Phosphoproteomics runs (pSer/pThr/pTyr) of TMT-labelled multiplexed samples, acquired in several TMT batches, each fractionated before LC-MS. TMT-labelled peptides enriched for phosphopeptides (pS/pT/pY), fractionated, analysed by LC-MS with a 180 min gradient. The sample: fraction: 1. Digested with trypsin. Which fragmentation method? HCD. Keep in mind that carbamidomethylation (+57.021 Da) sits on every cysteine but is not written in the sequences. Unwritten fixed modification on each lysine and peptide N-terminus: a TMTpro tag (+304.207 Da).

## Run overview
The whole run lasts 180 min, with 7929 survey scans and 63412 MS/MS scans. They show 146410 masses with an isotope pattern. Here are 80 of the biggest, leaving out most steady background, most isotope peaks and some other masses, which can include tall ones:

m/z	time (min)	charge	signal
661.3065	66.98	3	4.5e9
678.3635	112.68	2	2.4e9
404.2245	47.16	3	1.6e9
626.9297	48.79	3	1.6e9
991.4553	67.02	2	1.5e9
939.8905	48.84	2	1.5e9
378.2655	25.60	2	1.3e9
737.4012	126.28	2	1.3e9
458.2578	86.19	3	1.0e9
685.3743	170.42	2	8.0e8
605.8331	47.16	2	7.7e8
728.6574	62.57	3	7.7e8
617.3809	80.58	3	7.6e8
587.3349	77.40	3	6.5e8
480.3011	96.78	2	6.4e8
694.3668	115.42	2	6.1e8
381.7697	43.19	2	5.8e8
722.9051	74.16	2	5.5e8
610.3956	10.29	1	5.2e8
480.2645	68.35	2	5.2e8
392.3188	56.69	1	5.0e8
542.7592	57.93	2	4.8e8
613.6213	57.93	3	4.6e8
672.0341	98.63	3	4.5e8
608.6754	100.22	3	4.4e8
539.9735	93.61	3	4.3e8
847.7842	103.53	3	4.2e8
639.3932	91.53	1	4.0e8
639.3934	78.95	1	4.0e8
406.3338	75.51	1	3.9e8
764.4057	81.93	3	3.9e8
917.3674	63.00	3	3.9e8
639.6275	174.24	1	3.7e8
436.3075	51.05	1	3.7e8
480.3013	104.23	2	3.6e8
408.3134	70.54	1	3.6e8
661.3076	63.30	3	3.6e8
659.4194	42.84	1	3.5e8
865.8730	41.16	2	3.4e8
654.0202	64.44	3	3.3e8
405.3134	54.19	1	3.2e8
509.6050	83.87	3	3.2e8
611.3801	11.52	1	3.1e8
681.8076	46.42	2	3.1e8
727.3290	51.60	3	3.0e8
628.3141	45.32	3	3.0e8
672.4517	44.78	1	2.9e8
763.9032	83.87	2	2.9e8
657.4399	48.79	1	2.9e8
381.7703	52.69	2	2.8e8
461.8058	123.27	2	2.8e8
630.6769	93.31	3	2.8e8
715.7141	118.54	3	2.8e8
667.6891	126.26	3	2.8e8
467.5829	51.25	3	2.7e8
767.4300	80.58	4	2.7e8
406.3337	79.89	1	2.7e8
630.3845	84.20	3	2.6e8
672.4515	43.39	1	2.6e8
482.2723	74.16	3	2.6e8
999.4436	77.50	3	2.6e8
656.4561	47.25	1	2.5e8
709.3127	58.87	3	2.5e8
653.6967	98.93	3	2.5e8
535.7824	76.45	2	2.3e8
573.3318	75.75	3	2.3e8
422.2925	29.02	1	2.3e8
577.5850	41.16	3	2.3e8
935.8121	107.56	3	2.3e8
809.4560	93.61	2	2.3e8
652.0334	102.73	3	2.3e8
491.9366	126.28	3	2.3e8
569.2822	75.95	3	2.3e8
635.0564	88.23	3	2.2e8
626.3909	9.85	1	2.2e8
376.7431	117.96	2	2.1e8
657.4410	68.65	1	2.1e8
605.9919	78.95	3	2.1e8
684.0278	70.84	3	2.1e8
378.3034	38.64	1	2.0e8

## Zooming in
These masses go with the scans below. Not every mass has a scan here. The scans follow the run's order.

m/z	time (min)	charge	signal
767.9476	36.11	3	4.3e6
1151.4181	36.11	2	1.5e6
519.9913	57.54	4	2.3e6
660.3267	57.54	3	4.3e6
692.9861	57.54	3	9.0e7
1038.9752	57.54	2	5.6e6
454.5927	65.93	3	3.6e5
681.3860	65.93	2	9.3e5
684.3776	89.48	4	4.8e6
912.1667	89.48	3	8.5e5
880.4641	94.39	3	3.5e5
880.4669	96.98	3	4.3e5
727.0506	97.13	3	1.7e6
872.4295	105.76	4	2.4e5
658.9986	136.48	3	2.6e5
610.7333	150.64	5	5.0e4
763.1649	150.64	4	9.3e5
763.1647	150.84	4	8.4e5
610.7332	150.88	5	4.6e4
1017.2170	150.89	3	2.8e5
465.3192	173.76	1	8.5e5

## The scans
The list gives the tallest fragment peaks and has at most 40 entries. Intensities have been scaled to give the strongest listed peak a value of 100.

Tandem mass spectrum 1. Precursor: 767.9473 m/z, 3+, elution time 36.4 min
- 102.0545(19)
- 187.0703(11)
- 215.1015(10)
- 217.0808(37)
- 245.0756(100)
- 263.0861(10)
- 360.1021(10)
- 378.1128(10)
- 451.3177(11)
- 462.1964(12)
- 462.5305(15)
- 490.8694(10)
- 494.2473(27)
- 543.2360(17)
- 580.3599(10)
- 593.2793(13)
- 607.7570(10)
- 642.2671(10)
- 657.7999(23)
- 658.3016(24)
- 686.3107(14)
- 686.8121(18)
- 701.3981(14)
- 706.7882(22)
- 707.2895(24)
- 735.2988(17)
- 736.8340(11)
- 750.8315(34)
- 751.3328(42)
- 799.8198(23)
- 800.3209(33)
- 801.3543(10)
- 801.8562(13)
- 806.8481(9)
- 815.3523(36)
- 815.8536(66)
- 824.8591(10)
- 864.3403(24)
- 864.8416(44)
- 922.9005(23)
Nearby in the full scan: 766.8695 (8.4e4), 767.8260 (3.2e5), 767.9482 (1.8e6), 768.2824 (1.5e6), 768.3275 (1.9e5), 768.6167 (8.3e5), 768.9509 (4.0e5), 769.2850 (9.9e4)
Suggested sequence: RGGGS(ph)GGGDES(ph)EGEEVDED
Confidence in the match: good
Peak assignments: 102.0545 -> imm(E), 245.0756 -> y2-H2O, 263.0861 -> y2, 360.1021 -> y3-H2O, 378.1128 -> y3, 494.2473 -> b9-H3PO4^2+, 543.2360 -> b9^2+, 607.7570 -> b10^2+, 642.2671 -> b11-H3PO4^2+, 701.3981 -> b5-H3PO4, 706.7882 -> b12-H3PO4^2+, 707.2895 -> b12-H3PO4^2+ isotope, 735.2988 -> p-H3PO4^3+, 799.8198 -> b14-H3PO4^2+, 800.3209 -> b14-H3PO4^2+ isotope, 864.3403 -> b15-H3PO4^2+, 864.8416 -> b15-H3PO4^2+ isotope

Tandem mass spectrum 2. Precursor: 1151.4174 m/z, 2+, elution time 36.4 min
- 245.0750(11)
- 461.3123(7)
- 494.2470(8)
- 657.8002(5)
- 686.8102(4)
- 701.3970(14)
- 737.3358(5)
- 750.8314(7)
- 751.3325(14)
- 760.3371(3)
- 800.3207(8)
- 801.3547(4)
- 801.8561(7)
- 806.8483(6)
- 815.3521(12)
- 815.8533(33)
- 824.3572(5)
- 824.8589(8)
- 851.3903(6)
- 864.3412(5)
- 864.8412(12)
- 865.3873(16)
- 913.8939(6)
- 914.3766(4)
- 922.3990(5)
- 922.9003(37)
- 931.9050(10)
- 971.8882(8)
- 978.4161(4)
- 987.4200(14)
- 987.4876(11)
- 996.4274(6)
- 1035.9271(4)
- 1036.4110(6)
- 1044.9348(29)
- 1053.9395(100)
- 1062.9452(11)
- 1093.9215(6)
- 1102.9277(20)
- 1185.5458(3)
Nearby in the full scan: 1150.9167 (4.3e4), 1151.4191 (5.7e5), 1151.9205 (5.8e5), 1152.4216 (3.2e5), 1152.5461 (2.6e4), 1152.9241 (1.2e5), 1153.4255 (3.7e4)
Suggested sequence: no reliable match

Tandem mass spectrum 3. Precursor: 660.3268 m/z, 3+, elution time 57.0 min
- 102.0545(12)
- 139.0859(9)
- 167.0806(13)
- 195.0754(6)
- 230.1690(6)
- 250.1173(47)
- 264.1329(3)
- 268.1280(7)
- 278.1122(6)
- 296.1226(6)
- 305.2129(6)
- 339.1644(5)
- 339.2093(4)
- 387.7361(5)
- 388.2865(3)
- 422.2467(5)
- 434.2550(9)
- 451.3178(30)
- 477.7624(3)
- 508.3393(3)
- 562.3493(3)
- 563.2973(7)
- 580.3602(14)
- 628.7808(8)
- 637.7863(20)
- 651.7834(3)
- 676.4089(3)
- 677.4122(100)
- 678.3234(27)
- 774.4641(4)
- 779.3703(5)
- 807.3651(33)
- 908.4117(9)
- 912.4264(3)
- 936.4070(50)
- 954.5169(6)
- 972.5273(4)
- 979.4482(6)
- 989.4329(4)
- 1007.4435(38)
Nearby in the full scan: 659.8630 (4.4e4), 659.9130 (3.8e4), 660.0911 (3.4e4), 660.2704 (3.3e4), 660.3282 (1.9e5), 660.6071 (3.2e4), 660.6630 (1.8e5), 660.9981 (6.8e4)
Suggested sequence: EEDEEAES(-h2o)PPEK
Confidence in the match: good
Peak assignments: 102.0545 -> imm(E), 139.0859 -> internal-S(-h2o)P-CO, 167.0806 -> internal-S(-h2o)P, 264.1329 -> internal-S(-h2o)PP, 278.1122 -> internal-ES(-h2o)P-H2O, 296.1226 -> internal-ES(-h2o)P, 305.2129 -> intact tag, 339.2093 -> y3^2+, 387.7361 -> y4^2+, 422.2467 -> y5^2+, 434.2550 -> b1, 451.3178 -> y1, 477.7624 -> y6-H2O^2+, 562.3493 -> y2-H2O, 563.2973 -> b2, 580.3602 -> y2, 677.4122 -> y3, 678.3234 -> b3, 774.4641 -> y4, 779.3703 -> a4, 807.3651 -> b4, 908.4117 -> a5, 936.4070 -> b5, 954.5169 -> y6-H2O, 972.5273 -> y6, 979.4482 -> a6, 989.4329 -> b6-H2O, 1007.4435 -> b6

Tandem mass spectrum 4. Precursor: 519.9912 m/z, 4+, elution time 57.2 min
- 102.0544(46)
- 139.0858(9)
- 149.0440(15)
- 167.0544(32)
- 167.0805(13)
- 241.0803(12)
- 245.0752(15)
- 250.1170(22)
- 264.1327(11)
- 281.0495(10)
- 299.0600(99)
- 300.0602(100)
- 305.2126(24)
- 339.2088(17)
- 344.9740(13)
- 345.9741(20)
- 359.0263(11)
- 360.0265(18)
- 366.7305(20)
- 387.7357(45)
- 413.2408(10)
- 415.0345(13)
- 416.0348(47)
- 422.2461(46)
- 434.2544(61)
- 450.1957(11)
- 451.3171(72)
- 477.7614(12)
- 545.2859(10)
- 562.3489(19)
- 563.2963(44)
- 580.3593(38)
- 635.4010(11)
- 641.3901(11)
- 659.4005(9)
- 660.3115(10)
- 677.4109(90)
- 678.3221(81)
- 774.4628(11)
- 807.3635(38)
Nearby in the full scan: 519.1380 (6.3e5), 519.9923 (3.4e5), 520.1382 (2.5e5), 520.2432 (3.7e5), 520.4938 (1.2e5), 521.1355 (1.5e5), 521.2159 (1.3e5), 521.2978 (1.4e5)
Relative to scan 3, the neutral mass is about 97.98 Da heavier. Recurring here: that scan's b3, b4, y1, y2, y3, y3^2+, y4 and y4^2+.
Suggested sequence: EEDEEAES(ph)PPEK
Confidence in the match: firm
Peak assignments: 102.0544 -> imm(E), 245.0752 -> internal-ED, 305.2126 -> intact tag, 339.2088 -> y3^2+, 387.7357 -> y4^2+, 422.2461 -> y5-H3PO4^2+, 434.2544 -> b1, 451.3171 -> y1, 545.2859 -> b2-H2O, 562.3489 -> y2-H2O, 563.2963 -> b2, 580.3593 -> y2, 659.4005 -> y3-H2O, 660.3115 -> b3-H2O, 677.4109 -> y3, 678.3221 -> b3, 774.4628 -> y4, 807.3635 -> b4

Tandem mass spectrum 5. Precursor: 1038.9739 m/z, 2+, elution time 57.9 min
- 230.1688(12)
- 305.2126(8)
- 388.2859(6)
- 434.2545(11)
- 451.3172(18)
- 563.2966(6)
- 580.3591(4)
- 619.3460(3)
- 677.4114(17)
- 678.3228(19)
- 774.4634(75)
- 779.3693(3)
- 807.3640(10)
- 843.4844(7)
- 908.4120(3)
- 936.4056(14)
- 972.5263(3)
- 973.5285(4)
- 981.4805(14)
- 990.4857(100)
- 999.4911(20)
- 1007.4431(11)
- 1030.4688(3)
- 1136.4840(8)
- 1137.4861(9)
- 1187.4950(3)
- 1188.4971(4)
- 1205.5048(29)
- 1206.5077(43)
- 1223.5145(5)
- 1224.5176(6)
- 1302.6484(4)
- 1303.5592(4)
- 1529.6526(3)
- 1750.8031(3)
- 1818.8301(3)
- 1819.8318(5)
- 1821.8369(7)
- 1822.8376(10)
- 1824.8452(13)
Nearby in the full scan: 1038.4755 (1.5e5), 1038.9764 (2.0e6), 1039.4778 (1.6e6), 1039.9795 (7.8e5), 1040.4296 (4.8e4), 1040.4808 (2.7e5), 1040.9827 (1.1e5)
The same neutral mass as scan 4, at another charge. Recurring here: scan 4's b1, b2, b3, b4, y1, y2, y3 and y4.
Suggested sequence: EEDEEAES(ph)PPEK
Confidence in the match: firm
Peak assignments: 305.2126 -> intact tag, 434.2545 -> b1, 451.3172 -> y1, 563.2966 -> b2, 580.3591 -> y2, 677.4114 -> y3, 678.3228 -> b3, 774.4634 -> y4, 779.3693 -> a4, 807.3640 -> b4, 843.4844 -> y5-H3PO4, 908.4120 -> a5, 936.4056 -> b5, 972.5263 -> y6-H3PO4, 1007.4431 -> b6, 1030.4688 -> p-NH3^2+, 1136.4840 -> b7, 1137.4861 -> b7 isotope, 1205.5048 -> b8-H3PO4, 1206.5077 -> b8-H3PO4 isotope

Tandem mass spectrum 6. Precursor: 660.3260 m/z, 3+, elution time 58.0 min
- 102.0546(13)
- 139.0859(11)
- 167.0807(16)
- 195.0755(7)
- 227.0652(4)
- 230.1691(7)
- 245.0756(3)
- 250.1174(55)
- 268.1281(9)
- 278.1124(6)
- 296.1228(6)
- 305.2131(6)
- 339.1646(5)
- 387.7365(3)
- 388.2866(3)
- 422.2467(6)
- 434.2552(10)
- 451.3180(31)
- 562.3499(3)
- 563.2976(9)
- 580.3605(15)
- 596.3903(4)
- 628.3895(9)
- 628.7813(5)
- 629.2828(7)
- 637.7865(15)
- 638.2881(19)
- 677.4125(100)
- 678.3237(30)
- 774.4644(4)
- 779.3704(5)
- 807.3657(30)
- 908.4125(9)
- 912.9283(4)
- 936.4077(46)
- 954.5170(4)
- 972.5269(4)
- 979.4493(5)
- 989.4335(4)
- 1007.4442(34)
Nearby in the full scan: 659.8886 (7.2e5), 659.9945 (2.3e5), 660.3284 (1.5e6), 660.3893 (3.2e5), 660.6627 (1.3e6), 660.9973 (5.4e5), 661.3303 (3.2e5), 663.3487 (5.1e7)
Same precursor as scan 3. Shared peaks include that scan's b6, y1, y2, y3, y4, y4^2+, y5^2+ and y6.
Suggested sequence: EEDEEAES(-h2o)PPEK
Confidence in the match: good
Peak assignments: 102.0546 -> imm(E), 139.0859 -> internal-S(-h2o)P-CO, 167.0807 -> internal-S(-h2o)P, 227.0652 -> internal-ED-H2O, 245.0756 -> internal-ED, 278.1124 -> internal-ES(-h2o)P-H2O, 296.1228 -> internal-ES(-h2o)P, 305.2131 -> intact tag, 387.7365 -> y4^2+, 422.2467 -> y5^2+, 434.2552 -> b1, 451.3180 -> y1, 562.3499 -> y2-H2O, 563.2976 -> b2, 580.3605 -> y2, 677.4125 -> y3, 678.3237 -> b3, 774.4644 -> y4, 779.3704 -> a4, 807.3657 -> b4, 908.4125 -> a5, 936.4077 -> b5, 954.5170 -> y6-H2O, 972.5269 -> y6, 979.4493 -> a6, 989.4335 -> b6-H2O, 1007.4442 -> b6

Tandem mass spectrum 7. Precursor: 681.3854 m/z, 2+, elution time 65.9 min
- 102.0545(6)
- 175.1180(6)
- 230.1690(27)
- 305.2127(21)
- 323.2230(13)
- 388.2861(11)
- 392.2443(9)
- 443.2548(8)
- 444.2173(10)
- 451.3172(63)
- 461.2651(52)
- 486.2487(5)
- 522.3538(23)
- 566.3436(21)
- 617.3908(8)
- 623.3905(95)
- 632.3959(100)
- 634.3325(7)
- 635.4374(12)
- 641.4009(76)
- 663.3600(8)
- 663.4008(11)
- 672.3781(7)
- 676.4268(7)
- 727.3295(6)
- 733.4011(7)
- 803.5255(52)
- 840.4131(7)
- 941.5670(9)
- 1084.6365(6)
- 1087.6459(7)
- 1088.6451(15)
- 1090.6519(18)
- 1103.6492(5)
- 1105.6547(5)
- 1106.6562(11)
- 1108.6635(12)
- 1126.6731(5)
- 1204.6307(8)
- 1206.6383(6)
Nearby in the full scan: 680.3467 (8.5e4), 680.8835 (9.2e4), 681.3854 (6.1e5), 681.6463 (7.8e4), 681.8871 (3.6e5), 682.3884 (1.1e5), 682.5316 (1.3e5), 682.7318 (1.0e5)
Suggested sequence: SS(ph)PALAK
Confidence in the match: firm
Peak assignments: 305.2127 -> intact tag, 392.2443 -> b1, 451.3172 -> y1, 461.2651 -> b2-H3PO4, 522.3538 -> y2, 632.3959 -> p-H3PO4^2+, 635.4374 -> y3, 672.3781 -> p-H2O^2+, 727.3295 -> b4, 803.5255 -> y5, 840.4131 -> b5

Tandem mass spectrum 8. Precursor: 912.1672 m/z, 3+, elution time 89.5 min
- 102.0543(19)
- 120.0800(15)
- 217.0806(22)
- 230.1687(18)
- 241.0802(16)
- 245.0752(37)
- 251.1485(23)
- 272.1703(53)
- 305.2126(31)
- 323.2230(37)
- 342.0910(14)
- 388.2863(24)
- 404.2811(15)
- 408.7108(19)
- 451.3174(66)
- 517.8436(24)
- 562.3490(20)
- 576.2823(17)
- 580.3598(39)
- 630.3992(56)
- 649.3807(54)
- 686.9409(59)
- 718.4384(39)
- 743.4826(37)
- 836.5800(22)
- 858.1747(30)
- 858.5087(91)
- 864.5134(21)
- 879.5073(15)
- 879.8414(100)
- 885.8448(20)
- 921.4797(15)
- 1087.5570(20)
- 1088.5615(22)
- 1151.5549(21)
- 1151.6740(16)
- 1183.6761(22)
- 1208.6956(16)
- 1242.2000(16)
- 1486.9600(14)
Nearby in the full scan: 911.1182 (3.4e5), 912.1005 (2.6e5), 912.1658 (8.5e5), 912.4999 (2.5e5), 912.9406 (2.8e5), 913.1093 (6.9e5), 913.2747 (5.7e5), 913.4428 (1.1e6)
Suggested sequence: VKPTPQLLPPTDRPM(ox)S(ph)PR
Confidence in the match: good
Peak assignments: 272.1703 -> y2, 305.2126 -> intact tag, 404.2811 -> b1, 517.8436 -> b4^2+, 576.2823 -> y10-H3PO4^2+, 630.3992 -> b6^2+, 686.9409 -> b7^2+, 743.4826 -> b8^2+, 836.5800 -> b2, 879.5073 -> p-H3PO4^3+, 1151.5549 -> y10-H3PO4

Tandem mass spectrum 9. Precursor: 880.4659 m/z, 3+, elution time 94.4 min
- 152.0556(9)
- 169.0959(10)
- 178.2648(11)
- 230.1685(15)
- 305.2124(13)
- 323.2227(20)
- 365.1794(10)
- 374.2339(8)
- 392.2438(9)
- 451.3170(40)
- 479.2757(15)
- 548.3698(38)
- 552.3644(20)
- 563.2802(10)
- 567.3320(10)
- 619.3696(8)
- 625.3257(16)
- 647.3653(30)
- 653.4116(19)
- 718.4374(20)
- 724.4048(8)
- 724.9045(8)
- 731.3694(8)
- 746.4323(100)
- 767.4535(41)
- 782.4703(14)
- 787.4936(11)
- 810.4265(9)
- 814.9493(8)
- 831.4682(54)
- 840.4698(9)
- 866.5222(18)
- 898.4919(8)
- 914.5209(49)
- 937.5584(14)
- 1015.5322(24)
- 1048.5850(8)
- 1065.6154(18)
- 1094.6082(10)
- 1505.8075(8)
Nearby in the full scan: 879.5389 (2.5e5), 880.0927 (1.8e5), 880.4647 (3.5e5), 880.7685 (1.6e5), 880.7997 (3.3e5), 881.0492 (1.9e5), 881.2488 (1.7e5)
Suggested sequence: SSPAVPAPT(ph)PEGVQAVNTTK
Confidence in the match: firm
Peak assignments: 169.0959 -> internal-PA, 305.2124 -> intact tag, 392.2438 -> b1, 451.3170 -> y1, 479.2757 -> b2, 552.3644 -> y2, 619.3696 -> a4, 647.3653 -> b4, 653.4116 -> y3, 718.4374 -> a5, 724.4048 -> y11^2+, 724.9045 -> y11^2+ isotope, 746.4323 -> b5, 767.4535 -> y4, 866.5222 -> y5, 898.4919 -> y15-H3PO4^2+, 914.5209 -> b7, 937.5584 -> y6, 1048.5850 -> y7-NH3, 1065.6154 -> y7, 1094.6082 -> b9-H3PO4

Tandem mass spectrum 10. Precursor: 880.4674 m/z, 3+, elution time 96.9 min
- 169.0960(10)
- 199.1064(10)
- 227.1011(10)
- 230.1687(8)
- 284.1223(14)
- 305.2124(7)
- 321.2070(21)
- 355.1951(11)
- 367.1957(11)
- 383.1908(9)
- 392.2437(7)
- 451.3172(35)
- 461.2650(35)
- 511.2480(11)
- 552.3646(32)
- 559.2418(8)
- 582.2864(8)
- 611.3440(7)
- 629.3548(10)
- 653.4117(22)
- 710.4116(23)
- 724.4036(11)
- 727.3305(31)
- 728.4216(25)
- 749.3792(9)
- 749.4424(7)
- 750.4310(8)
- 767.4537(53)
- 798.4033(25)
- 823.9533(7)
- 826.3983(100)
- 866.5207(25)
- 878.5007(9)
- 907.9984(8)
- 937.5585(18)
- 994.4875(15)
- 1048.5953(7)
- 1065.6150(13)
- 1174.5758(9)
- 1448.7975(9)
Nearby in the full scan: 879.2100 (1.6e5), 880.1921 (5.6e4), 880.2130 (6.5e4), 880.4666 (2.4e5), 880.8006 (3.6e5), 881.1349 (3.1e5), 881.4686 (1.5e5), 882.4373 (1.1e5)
Same precursor as scan 9, but 3 min later. A modification may sit on another residue here, which would move the fragments between the two sites. Shared peaks include that scan's y1, y2, y3, y4, y5, y6, y7 and y11^2+.
Suggested sequence: SS(ph)PAVPAPTPEGVQAVNTTK
Confidence in the match: firm
Peak assignments: 169.0960 -> internal-PA, 199.1064 -> internal-PT, 227.1011 -> internal-PE, 284.1223 -> internal-PEG, 305.2124 -> intact tag, 367.1957 -> internal-PAPT, 383.1908 -> internal-PEGV, 392.2437 -> b1, 451.3172 -> y1, 461.2650 -> b2-H3PO4, 511.2480 -> internal-PEGVQ, 552.3646 -> y2, 559.2418 -> b2, 582.2864 -> internal-PEGVQA, 629.3548 -> b4-H3PO4, 653.4117 -> y3, 724.4036 -> y11^2+, 727.3305 -> b4, 728.4216 -> b5-H3PO4, 749.4424 -> y4-H2O, 750.4310 -> y4-NH3, 767.4537 -> y4, 798.4033 -> a5, 826.3983 -> b5, 866.5207 -> y5, 937.5585 -> y6, 994.4875 -> b7, 1048.5953 -> y7-NH3, 1065.6150 -> y7, 1174.5758 -> b9-H2O

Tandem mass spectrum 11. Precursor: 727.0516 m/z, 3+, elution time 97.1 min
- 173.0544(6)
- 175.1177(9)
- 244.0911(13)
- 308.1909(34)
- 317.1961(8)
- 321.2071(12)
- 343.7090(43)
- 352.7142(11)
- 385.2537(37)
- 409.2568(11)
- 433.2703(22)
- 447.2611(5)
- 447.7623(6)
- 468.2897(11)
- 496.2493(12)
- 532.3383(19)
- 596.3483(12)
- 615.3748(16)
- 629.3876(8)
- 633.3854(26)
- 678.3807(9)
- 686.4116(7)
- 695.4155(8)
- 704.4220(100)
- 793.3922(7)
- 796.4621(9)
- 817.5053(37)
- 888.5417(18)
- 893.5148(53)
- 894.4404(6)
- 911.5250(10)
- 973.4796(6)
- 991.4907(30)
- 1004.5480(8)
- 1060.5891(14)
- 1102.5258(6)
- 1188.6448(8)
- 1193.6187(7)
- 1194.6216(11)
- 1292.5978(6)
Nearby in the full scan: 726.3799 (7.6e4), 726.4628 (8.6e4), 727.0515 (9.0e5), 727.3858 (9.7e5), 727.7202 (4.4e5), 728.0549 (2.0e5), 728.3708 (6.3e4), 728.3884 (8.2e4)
Suggested sequence: QVTALAGDQPTVQT(ph)PLR
Confidence in the match: firm
Peak assignments: 173.0544 -> internal-GD, 175.1177 -> y1, 244.0911 -> internal-DQ, 385.2537 -> y3, 433.2703 -> b1, 447.2611 -> y8-H3PO4^2+, 447.7623 -> y8-H3PO4^2+ isotope, 468.2897 -> y4-H3PO4, 496.2493 -> y8^2+, 532.3383 -> b2, 596.3483 -> y5-H3PO4, 615.3748 -> b3-H2O, 633.3854 -> b3, 686.4116 -> b4-H2O, 695.4155 -> y6-H3PO4, 704.4220 -> b4, 793.3922 -> y6, 796.4621 -> y7-H3PO4, 817.5053 -> b5, 888.5417 -> b6, 893.5148 -> y8-H3PO4, 894.4404 -> y7, 973.4796 -> y8-H2O, 991.4907 -> y8, 1060.5891 -> b8, 1102.5258 -> y9-NH3, 1188.6448 -> b9, 1193.6187 -> y11-H3PO4

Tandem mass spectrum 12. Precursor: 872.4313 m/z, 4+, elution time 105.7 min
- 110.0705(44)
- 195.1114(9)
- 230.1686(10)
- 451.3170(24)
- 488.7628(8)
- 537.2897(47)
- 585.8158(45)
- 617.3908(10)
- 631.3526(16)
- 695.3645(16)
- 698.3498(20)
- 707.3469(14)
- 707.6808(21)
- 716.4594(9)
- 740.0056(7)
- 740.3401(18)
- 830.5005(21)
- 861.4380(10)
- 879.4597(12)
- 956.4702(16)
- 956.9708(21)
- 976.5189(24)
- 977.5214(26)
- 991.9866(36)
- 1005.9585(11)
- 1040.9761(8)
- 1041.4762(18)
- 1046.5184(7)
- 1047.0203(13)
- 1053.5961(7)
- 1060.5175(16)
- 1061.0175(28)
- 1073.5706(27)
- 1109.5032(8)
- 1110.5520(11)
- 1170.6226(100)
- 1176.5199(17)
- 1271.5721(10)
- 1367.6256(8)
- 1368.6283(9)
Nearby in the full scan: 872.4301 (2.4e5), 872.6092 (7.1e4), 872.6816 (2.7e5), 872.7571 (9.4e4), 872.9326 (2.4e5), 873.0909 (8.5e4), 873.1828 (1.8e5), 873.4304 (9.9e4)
Suggested sequence: T(ph)EESASDKGSEAEAHVPPPFTPYVPR
Confidence in the match: speculative
Other possibilities: TEES(ph)ASDKGSEAEAHVPPPFTPYVPR (speculative); TEESAS(ph)DKGSEAEAHVPPPFTPYVPR (speculative); TEESASDKGS(ph)EAEAHVPPPFTPYVPR (speculative)
Too few site-determining ions to place the modification firmly.
Peak assignments for the leading candidate: 110.0705 -> imm(H), 195.1114 -> internal-PP, 488.7628 -> y8^2+, 537.2897 -> y9^2+, 585.8158 -> y10^2+, 631.3526 -> y5, 695.3645 -> y12-NH3^2+, 740.0056 -> b15^3+, 740.3401 -> b15^3+ isotope, 879.4597 -> y7, 956.4702 -> b13-H3PO4^2+, 956.9708 -> b13-H3PO4^2+ isotope, 976.5189 -> y8, 977.5214 -> y8 isotope, 991.9866 -> b14-H3PO4^2+, 1040.9761 -> b14^2+, 1041.4762 -> b14^2+ isotope, 1060.5175 -> b15-H3PO4^2+, 1061.0175 -> b15-H3PO4^2+ isotope, 1073.5706 -> y9, 1109.5032 -> b15^2+, 1170.6226 -> y10

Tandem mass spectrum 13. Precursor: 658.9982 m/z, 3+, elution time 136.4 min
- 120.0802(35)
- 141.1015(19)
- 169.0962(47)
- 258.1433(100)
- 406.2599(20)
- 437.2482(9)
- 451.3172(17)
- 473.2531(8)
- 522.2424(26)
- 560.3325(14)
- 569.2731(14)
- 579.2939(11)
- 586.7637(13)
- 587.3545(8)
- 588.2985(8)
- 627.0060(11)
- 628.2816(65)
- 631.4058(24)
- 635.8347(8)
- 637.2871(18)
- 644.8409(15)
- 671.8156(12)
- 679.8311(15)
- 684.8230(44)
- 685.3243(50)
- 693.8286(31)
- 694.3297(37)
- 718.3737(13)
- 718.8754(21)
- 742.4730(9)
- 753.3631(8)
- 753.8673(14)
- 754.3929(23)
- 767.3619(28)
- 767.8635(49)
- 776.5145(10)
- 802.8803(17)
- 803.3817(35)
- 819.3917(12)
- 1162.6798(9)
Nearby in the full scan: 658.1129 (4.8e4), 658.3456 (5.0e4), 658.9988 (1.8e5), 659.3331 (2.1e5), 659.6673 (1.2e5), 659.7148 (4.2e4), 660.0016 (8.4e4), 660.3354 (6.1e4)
Suggested sequence: RGSGS(ph)VDETLFALPAA
Confidence in the match: fair
Other possibilities: RGS(ph)GSVDETLFALPAA (speculative)
Too few site-determining ions to place the modification firmly.
Peak assignments for the leading candidate: 120.0802 -> imm(F), 141.1015 -> internal-PA-CO, 169.0962 -> internal-PA, 258.1433 -> y3, 473.2531 -> b7-H3PO4^2+, 522.2424 -> b7^2+, 586.7637 -> b8^2+, 587.3545 -> b3-H2O, 588.2985 -> b9-H3PO4^2+, 628.2816 -> b9-H2O^2+, 637.2871 -> b9^2+, 644.8409 -> b10-H3PO4^2+, 684.8230 -> b10-H2O^2+, 685.3243 -> b10-H2O^2+ isotope, 693.8286 -> b10^2+, 694.3297 -> b10^2+ isotope, 718.3737 -> b11-H3PO4^2+, 718.8754 -> b11-H3PO4^2+ isotope, 767.3619 -> b11^2+, 767.8635 -> b11^2+ isotope, 802.8803 -> b12^2+

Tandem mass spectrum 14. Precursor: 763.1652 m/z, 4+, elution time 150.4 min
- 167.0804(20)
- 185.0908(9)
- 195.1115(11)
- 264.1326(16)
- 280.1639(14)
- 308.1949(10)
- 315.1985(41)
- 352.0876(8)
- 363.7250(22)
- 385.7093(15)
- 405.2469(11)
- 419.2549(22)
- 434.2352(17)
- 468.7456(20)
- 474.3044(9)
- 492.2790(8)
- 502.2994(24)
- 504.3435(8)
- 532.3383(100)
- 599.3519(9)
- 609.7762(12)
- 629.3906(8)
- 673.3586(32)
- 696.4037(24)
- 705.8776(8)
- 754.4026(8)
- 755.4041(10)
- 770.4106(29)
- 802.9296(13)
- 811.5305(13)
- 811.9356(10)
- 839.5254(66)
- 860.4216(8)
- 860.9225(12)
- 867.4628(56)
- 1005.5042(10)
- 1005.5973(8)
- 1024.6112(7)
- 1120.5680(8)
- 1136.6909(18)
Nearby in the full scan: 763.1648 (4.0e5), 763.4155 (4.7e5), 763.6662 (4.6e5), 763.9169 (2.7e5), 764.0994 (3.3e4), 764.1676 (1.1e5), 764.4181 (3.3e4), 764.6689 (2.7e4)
Suggested sequence: NLPPLPSLPPPPPPLPSS(ph)PPPTSVNR
Confidence in the match: good
Peak assignments: 167.0804 -> internal-PS-H2O, 185.0908 -> internal-PS, 195.1115 -> internal-PP, 308.1949 -> internal-LPP, 352.0876 -> internal-PSS(ph), 385.7093 -> y7^2+, 405.2469 -> internal-PPLP, 419.2549 -> b1, 434.2352 -> y8^2+, 468.7456 -> y9-H3PO4^2+, 492.2790 -> internal-PPLPS, 502.2994 -> internal-PPPPL, 504.3435 -> a2, 532.3383 -> b2, 599.3519 -> internal-PPPPPL, 609.7762 -> y11^2+, 629.3906 -> b3, 673.3586 -> y6, 770.4106 -> y7, 811.5305 -> a5, 839.5254 -> b5, 860.4216 -> y16^2+, 860.9225 -> y16^2+ isotope, 867.4628 -> y8, 1005.5042 -> y19-NH3^2+, 1005.5973 -> b7-H2O, 1120.5680 -> y11-H3PO4, 1136.6909 -> b8

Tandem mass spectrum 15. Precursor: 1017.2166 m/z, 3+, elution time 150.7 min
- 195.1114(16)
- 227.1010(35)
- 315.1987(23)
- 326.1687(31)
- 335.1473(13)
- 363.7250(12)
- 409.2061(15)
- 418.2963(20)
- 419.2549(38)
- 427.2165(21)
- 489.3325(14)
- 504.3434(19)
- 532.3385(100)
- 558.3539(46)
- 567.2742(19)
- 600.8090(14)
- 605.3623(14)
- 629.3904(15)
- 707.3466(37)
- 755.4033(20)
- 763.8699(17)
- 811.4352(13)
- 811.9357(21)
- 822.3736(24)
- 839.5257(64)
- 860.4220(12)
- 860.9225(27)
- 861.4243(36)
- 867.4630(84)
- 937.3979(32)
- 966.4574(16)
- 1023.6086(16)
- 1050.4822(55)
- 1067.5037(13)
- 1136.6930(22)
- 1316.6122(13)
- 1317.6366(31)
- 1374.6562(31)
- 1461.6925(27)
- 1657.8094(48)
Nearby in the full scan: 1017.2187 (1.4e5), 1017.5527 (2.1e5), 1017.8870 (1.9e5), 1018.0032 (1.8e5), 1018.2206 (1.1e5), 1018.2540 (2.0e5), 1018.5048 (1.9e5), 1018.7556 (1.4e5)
The same neutral mass as scan 14, at another charge and at about the same time. Recurring here: scan 14's b1, b2, b3, b5, b8, y8 and y16^2+.
Suggested sequence: NLPPLPSLPPPPPPLPSS(ph)PPPTSVNR
Confidence in the match: fair
Other possibilities: NLPPLPSLPPPPPPLPS(ph)SPPPTSVNR (speculative)
Too few site-determining ions to place the modification firmly.
Peak assignments for the leading candidate: 419.2549 -> b1, 504.3434 -> a2, 532.3385 -> b2, 605.3623 -> internal-PPLPSL, 629.3904 -> b3, 811.4352 -> y16-H3PO4^2+, 811.9357 -> y16-H3PO4^2+ isotope, 839.5257 -> b5, 860.4220 -> y16^2+, 867.4630 -> y8, 1023.6086 -> b7, 1136.6930 -> b8

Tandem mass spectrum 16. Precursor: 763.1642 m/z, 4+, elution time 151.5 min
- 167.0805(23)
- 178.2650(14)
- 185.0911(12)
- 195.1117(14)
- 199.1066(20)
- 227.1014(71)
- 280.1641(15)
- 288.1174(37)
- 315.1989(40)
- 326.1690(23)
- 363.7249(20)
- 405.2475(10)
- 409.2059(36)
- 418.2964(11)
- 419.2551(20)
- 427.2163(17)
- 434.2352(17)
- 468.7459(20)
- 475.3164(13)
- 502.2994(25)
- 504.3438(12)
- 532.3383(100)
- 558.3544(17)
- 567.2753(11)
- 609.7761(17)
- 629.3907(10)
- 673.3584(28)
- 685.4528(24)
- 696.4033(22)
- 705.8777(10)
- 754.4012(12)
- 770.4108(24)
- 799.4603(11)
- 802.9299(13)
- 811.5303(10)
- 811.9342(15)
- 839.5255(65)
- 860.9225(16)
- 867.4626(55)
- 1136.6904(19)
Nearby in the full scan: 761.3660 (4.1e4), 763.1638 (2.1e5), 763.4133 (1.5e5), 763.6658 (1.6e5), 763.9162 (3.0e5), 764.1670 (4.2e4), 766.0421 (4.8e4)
Same precursor as scan 14. Recurring here: scan 14's b3, b5, b8, y6, y7, y8, y8^2+ and y11^2+.
Suggested sequence: NLPPLPSLPPPPPPLPSS(ph)PPPTSVNR
Confidence in the match: good
Peak assignments: 167.0805 -> internal-PS-H2O, 185.0911 -> internal-PS, 195.1117 -> internal-PP, 199.1066 -> internal-PT, 405.2475 -> internal-PPLP, 419.2551 -> b1, 434.2352 -> y8^2+, 468.7459 -> y9-H3PO4^2+, 502.2994 -> internal-PPPPL, 504.3438 -> a2, 532.3383 -> b2, 609.7761 -> y11^2+, 629.3907 -> b3, 673.3584 -> y6, 770.4108 -> y7, 811.5303 -> a5, 839.5255 -> b5, 867.4626 -> y8, 1136.6904 -> b8

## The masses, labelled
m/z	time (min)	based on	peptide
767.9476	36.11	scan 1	RGGGS(ph)GGGDES(ph)EGEEVDED
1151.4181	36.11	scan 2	unassigned
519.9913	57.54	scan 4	EEDEEAES(ph)PPEK
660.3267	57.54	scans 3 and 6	EEDEEAES(-h2o)PPEK
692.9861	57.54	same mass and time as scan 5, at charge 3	EEDEEAES(ph)PPEK
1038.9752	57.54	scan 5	EEDEEAES(ph)PPEK
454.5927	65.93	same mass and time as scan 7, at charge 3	SS(ph)PALAK
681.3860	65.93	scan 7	SS(ph)PALAK
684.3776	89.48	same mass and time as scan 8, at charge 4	VKPTPQLLPPTDRPM(ox)S(ph)PR
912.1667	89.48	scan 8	VKPTPQLLPPTDRPM(ox)S(ph)PR
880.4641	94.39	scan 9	SSPAVPAPT(ph)PEGVQAVNTTK
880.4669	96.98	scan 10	SS(ph)PAVPAPTPEGVQAVNTTK
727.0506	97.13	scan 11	QVTALAGDQPTVQT(ph)PLR
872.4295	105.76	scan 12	T(ph)EESASDKGSEAEAHVPPPFTPYVPR (site uncertain)
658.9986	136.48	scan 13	RGSGS(ph)VDETLFALPAA (site uncertain)
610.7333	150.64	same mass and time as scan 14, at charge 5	NLPPLPSLPPPPPPLPSS(ph)PPPTSVNR
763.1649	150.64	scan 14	NLPPLPSLPPPPPPLPSS(ph)PPPTSVNR
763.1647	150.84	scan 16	NLPPLPSLPPPPPPLPSS(ph)PPPTSVNR
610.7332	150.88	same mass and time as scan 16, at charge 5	NLPPLPSLPPPPPPLPSS(ph)PPPTSVNR
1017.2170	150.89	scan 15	NLPPLPSLPPPPPPLPSS(ph)PPPTSVNR (site uncertain)
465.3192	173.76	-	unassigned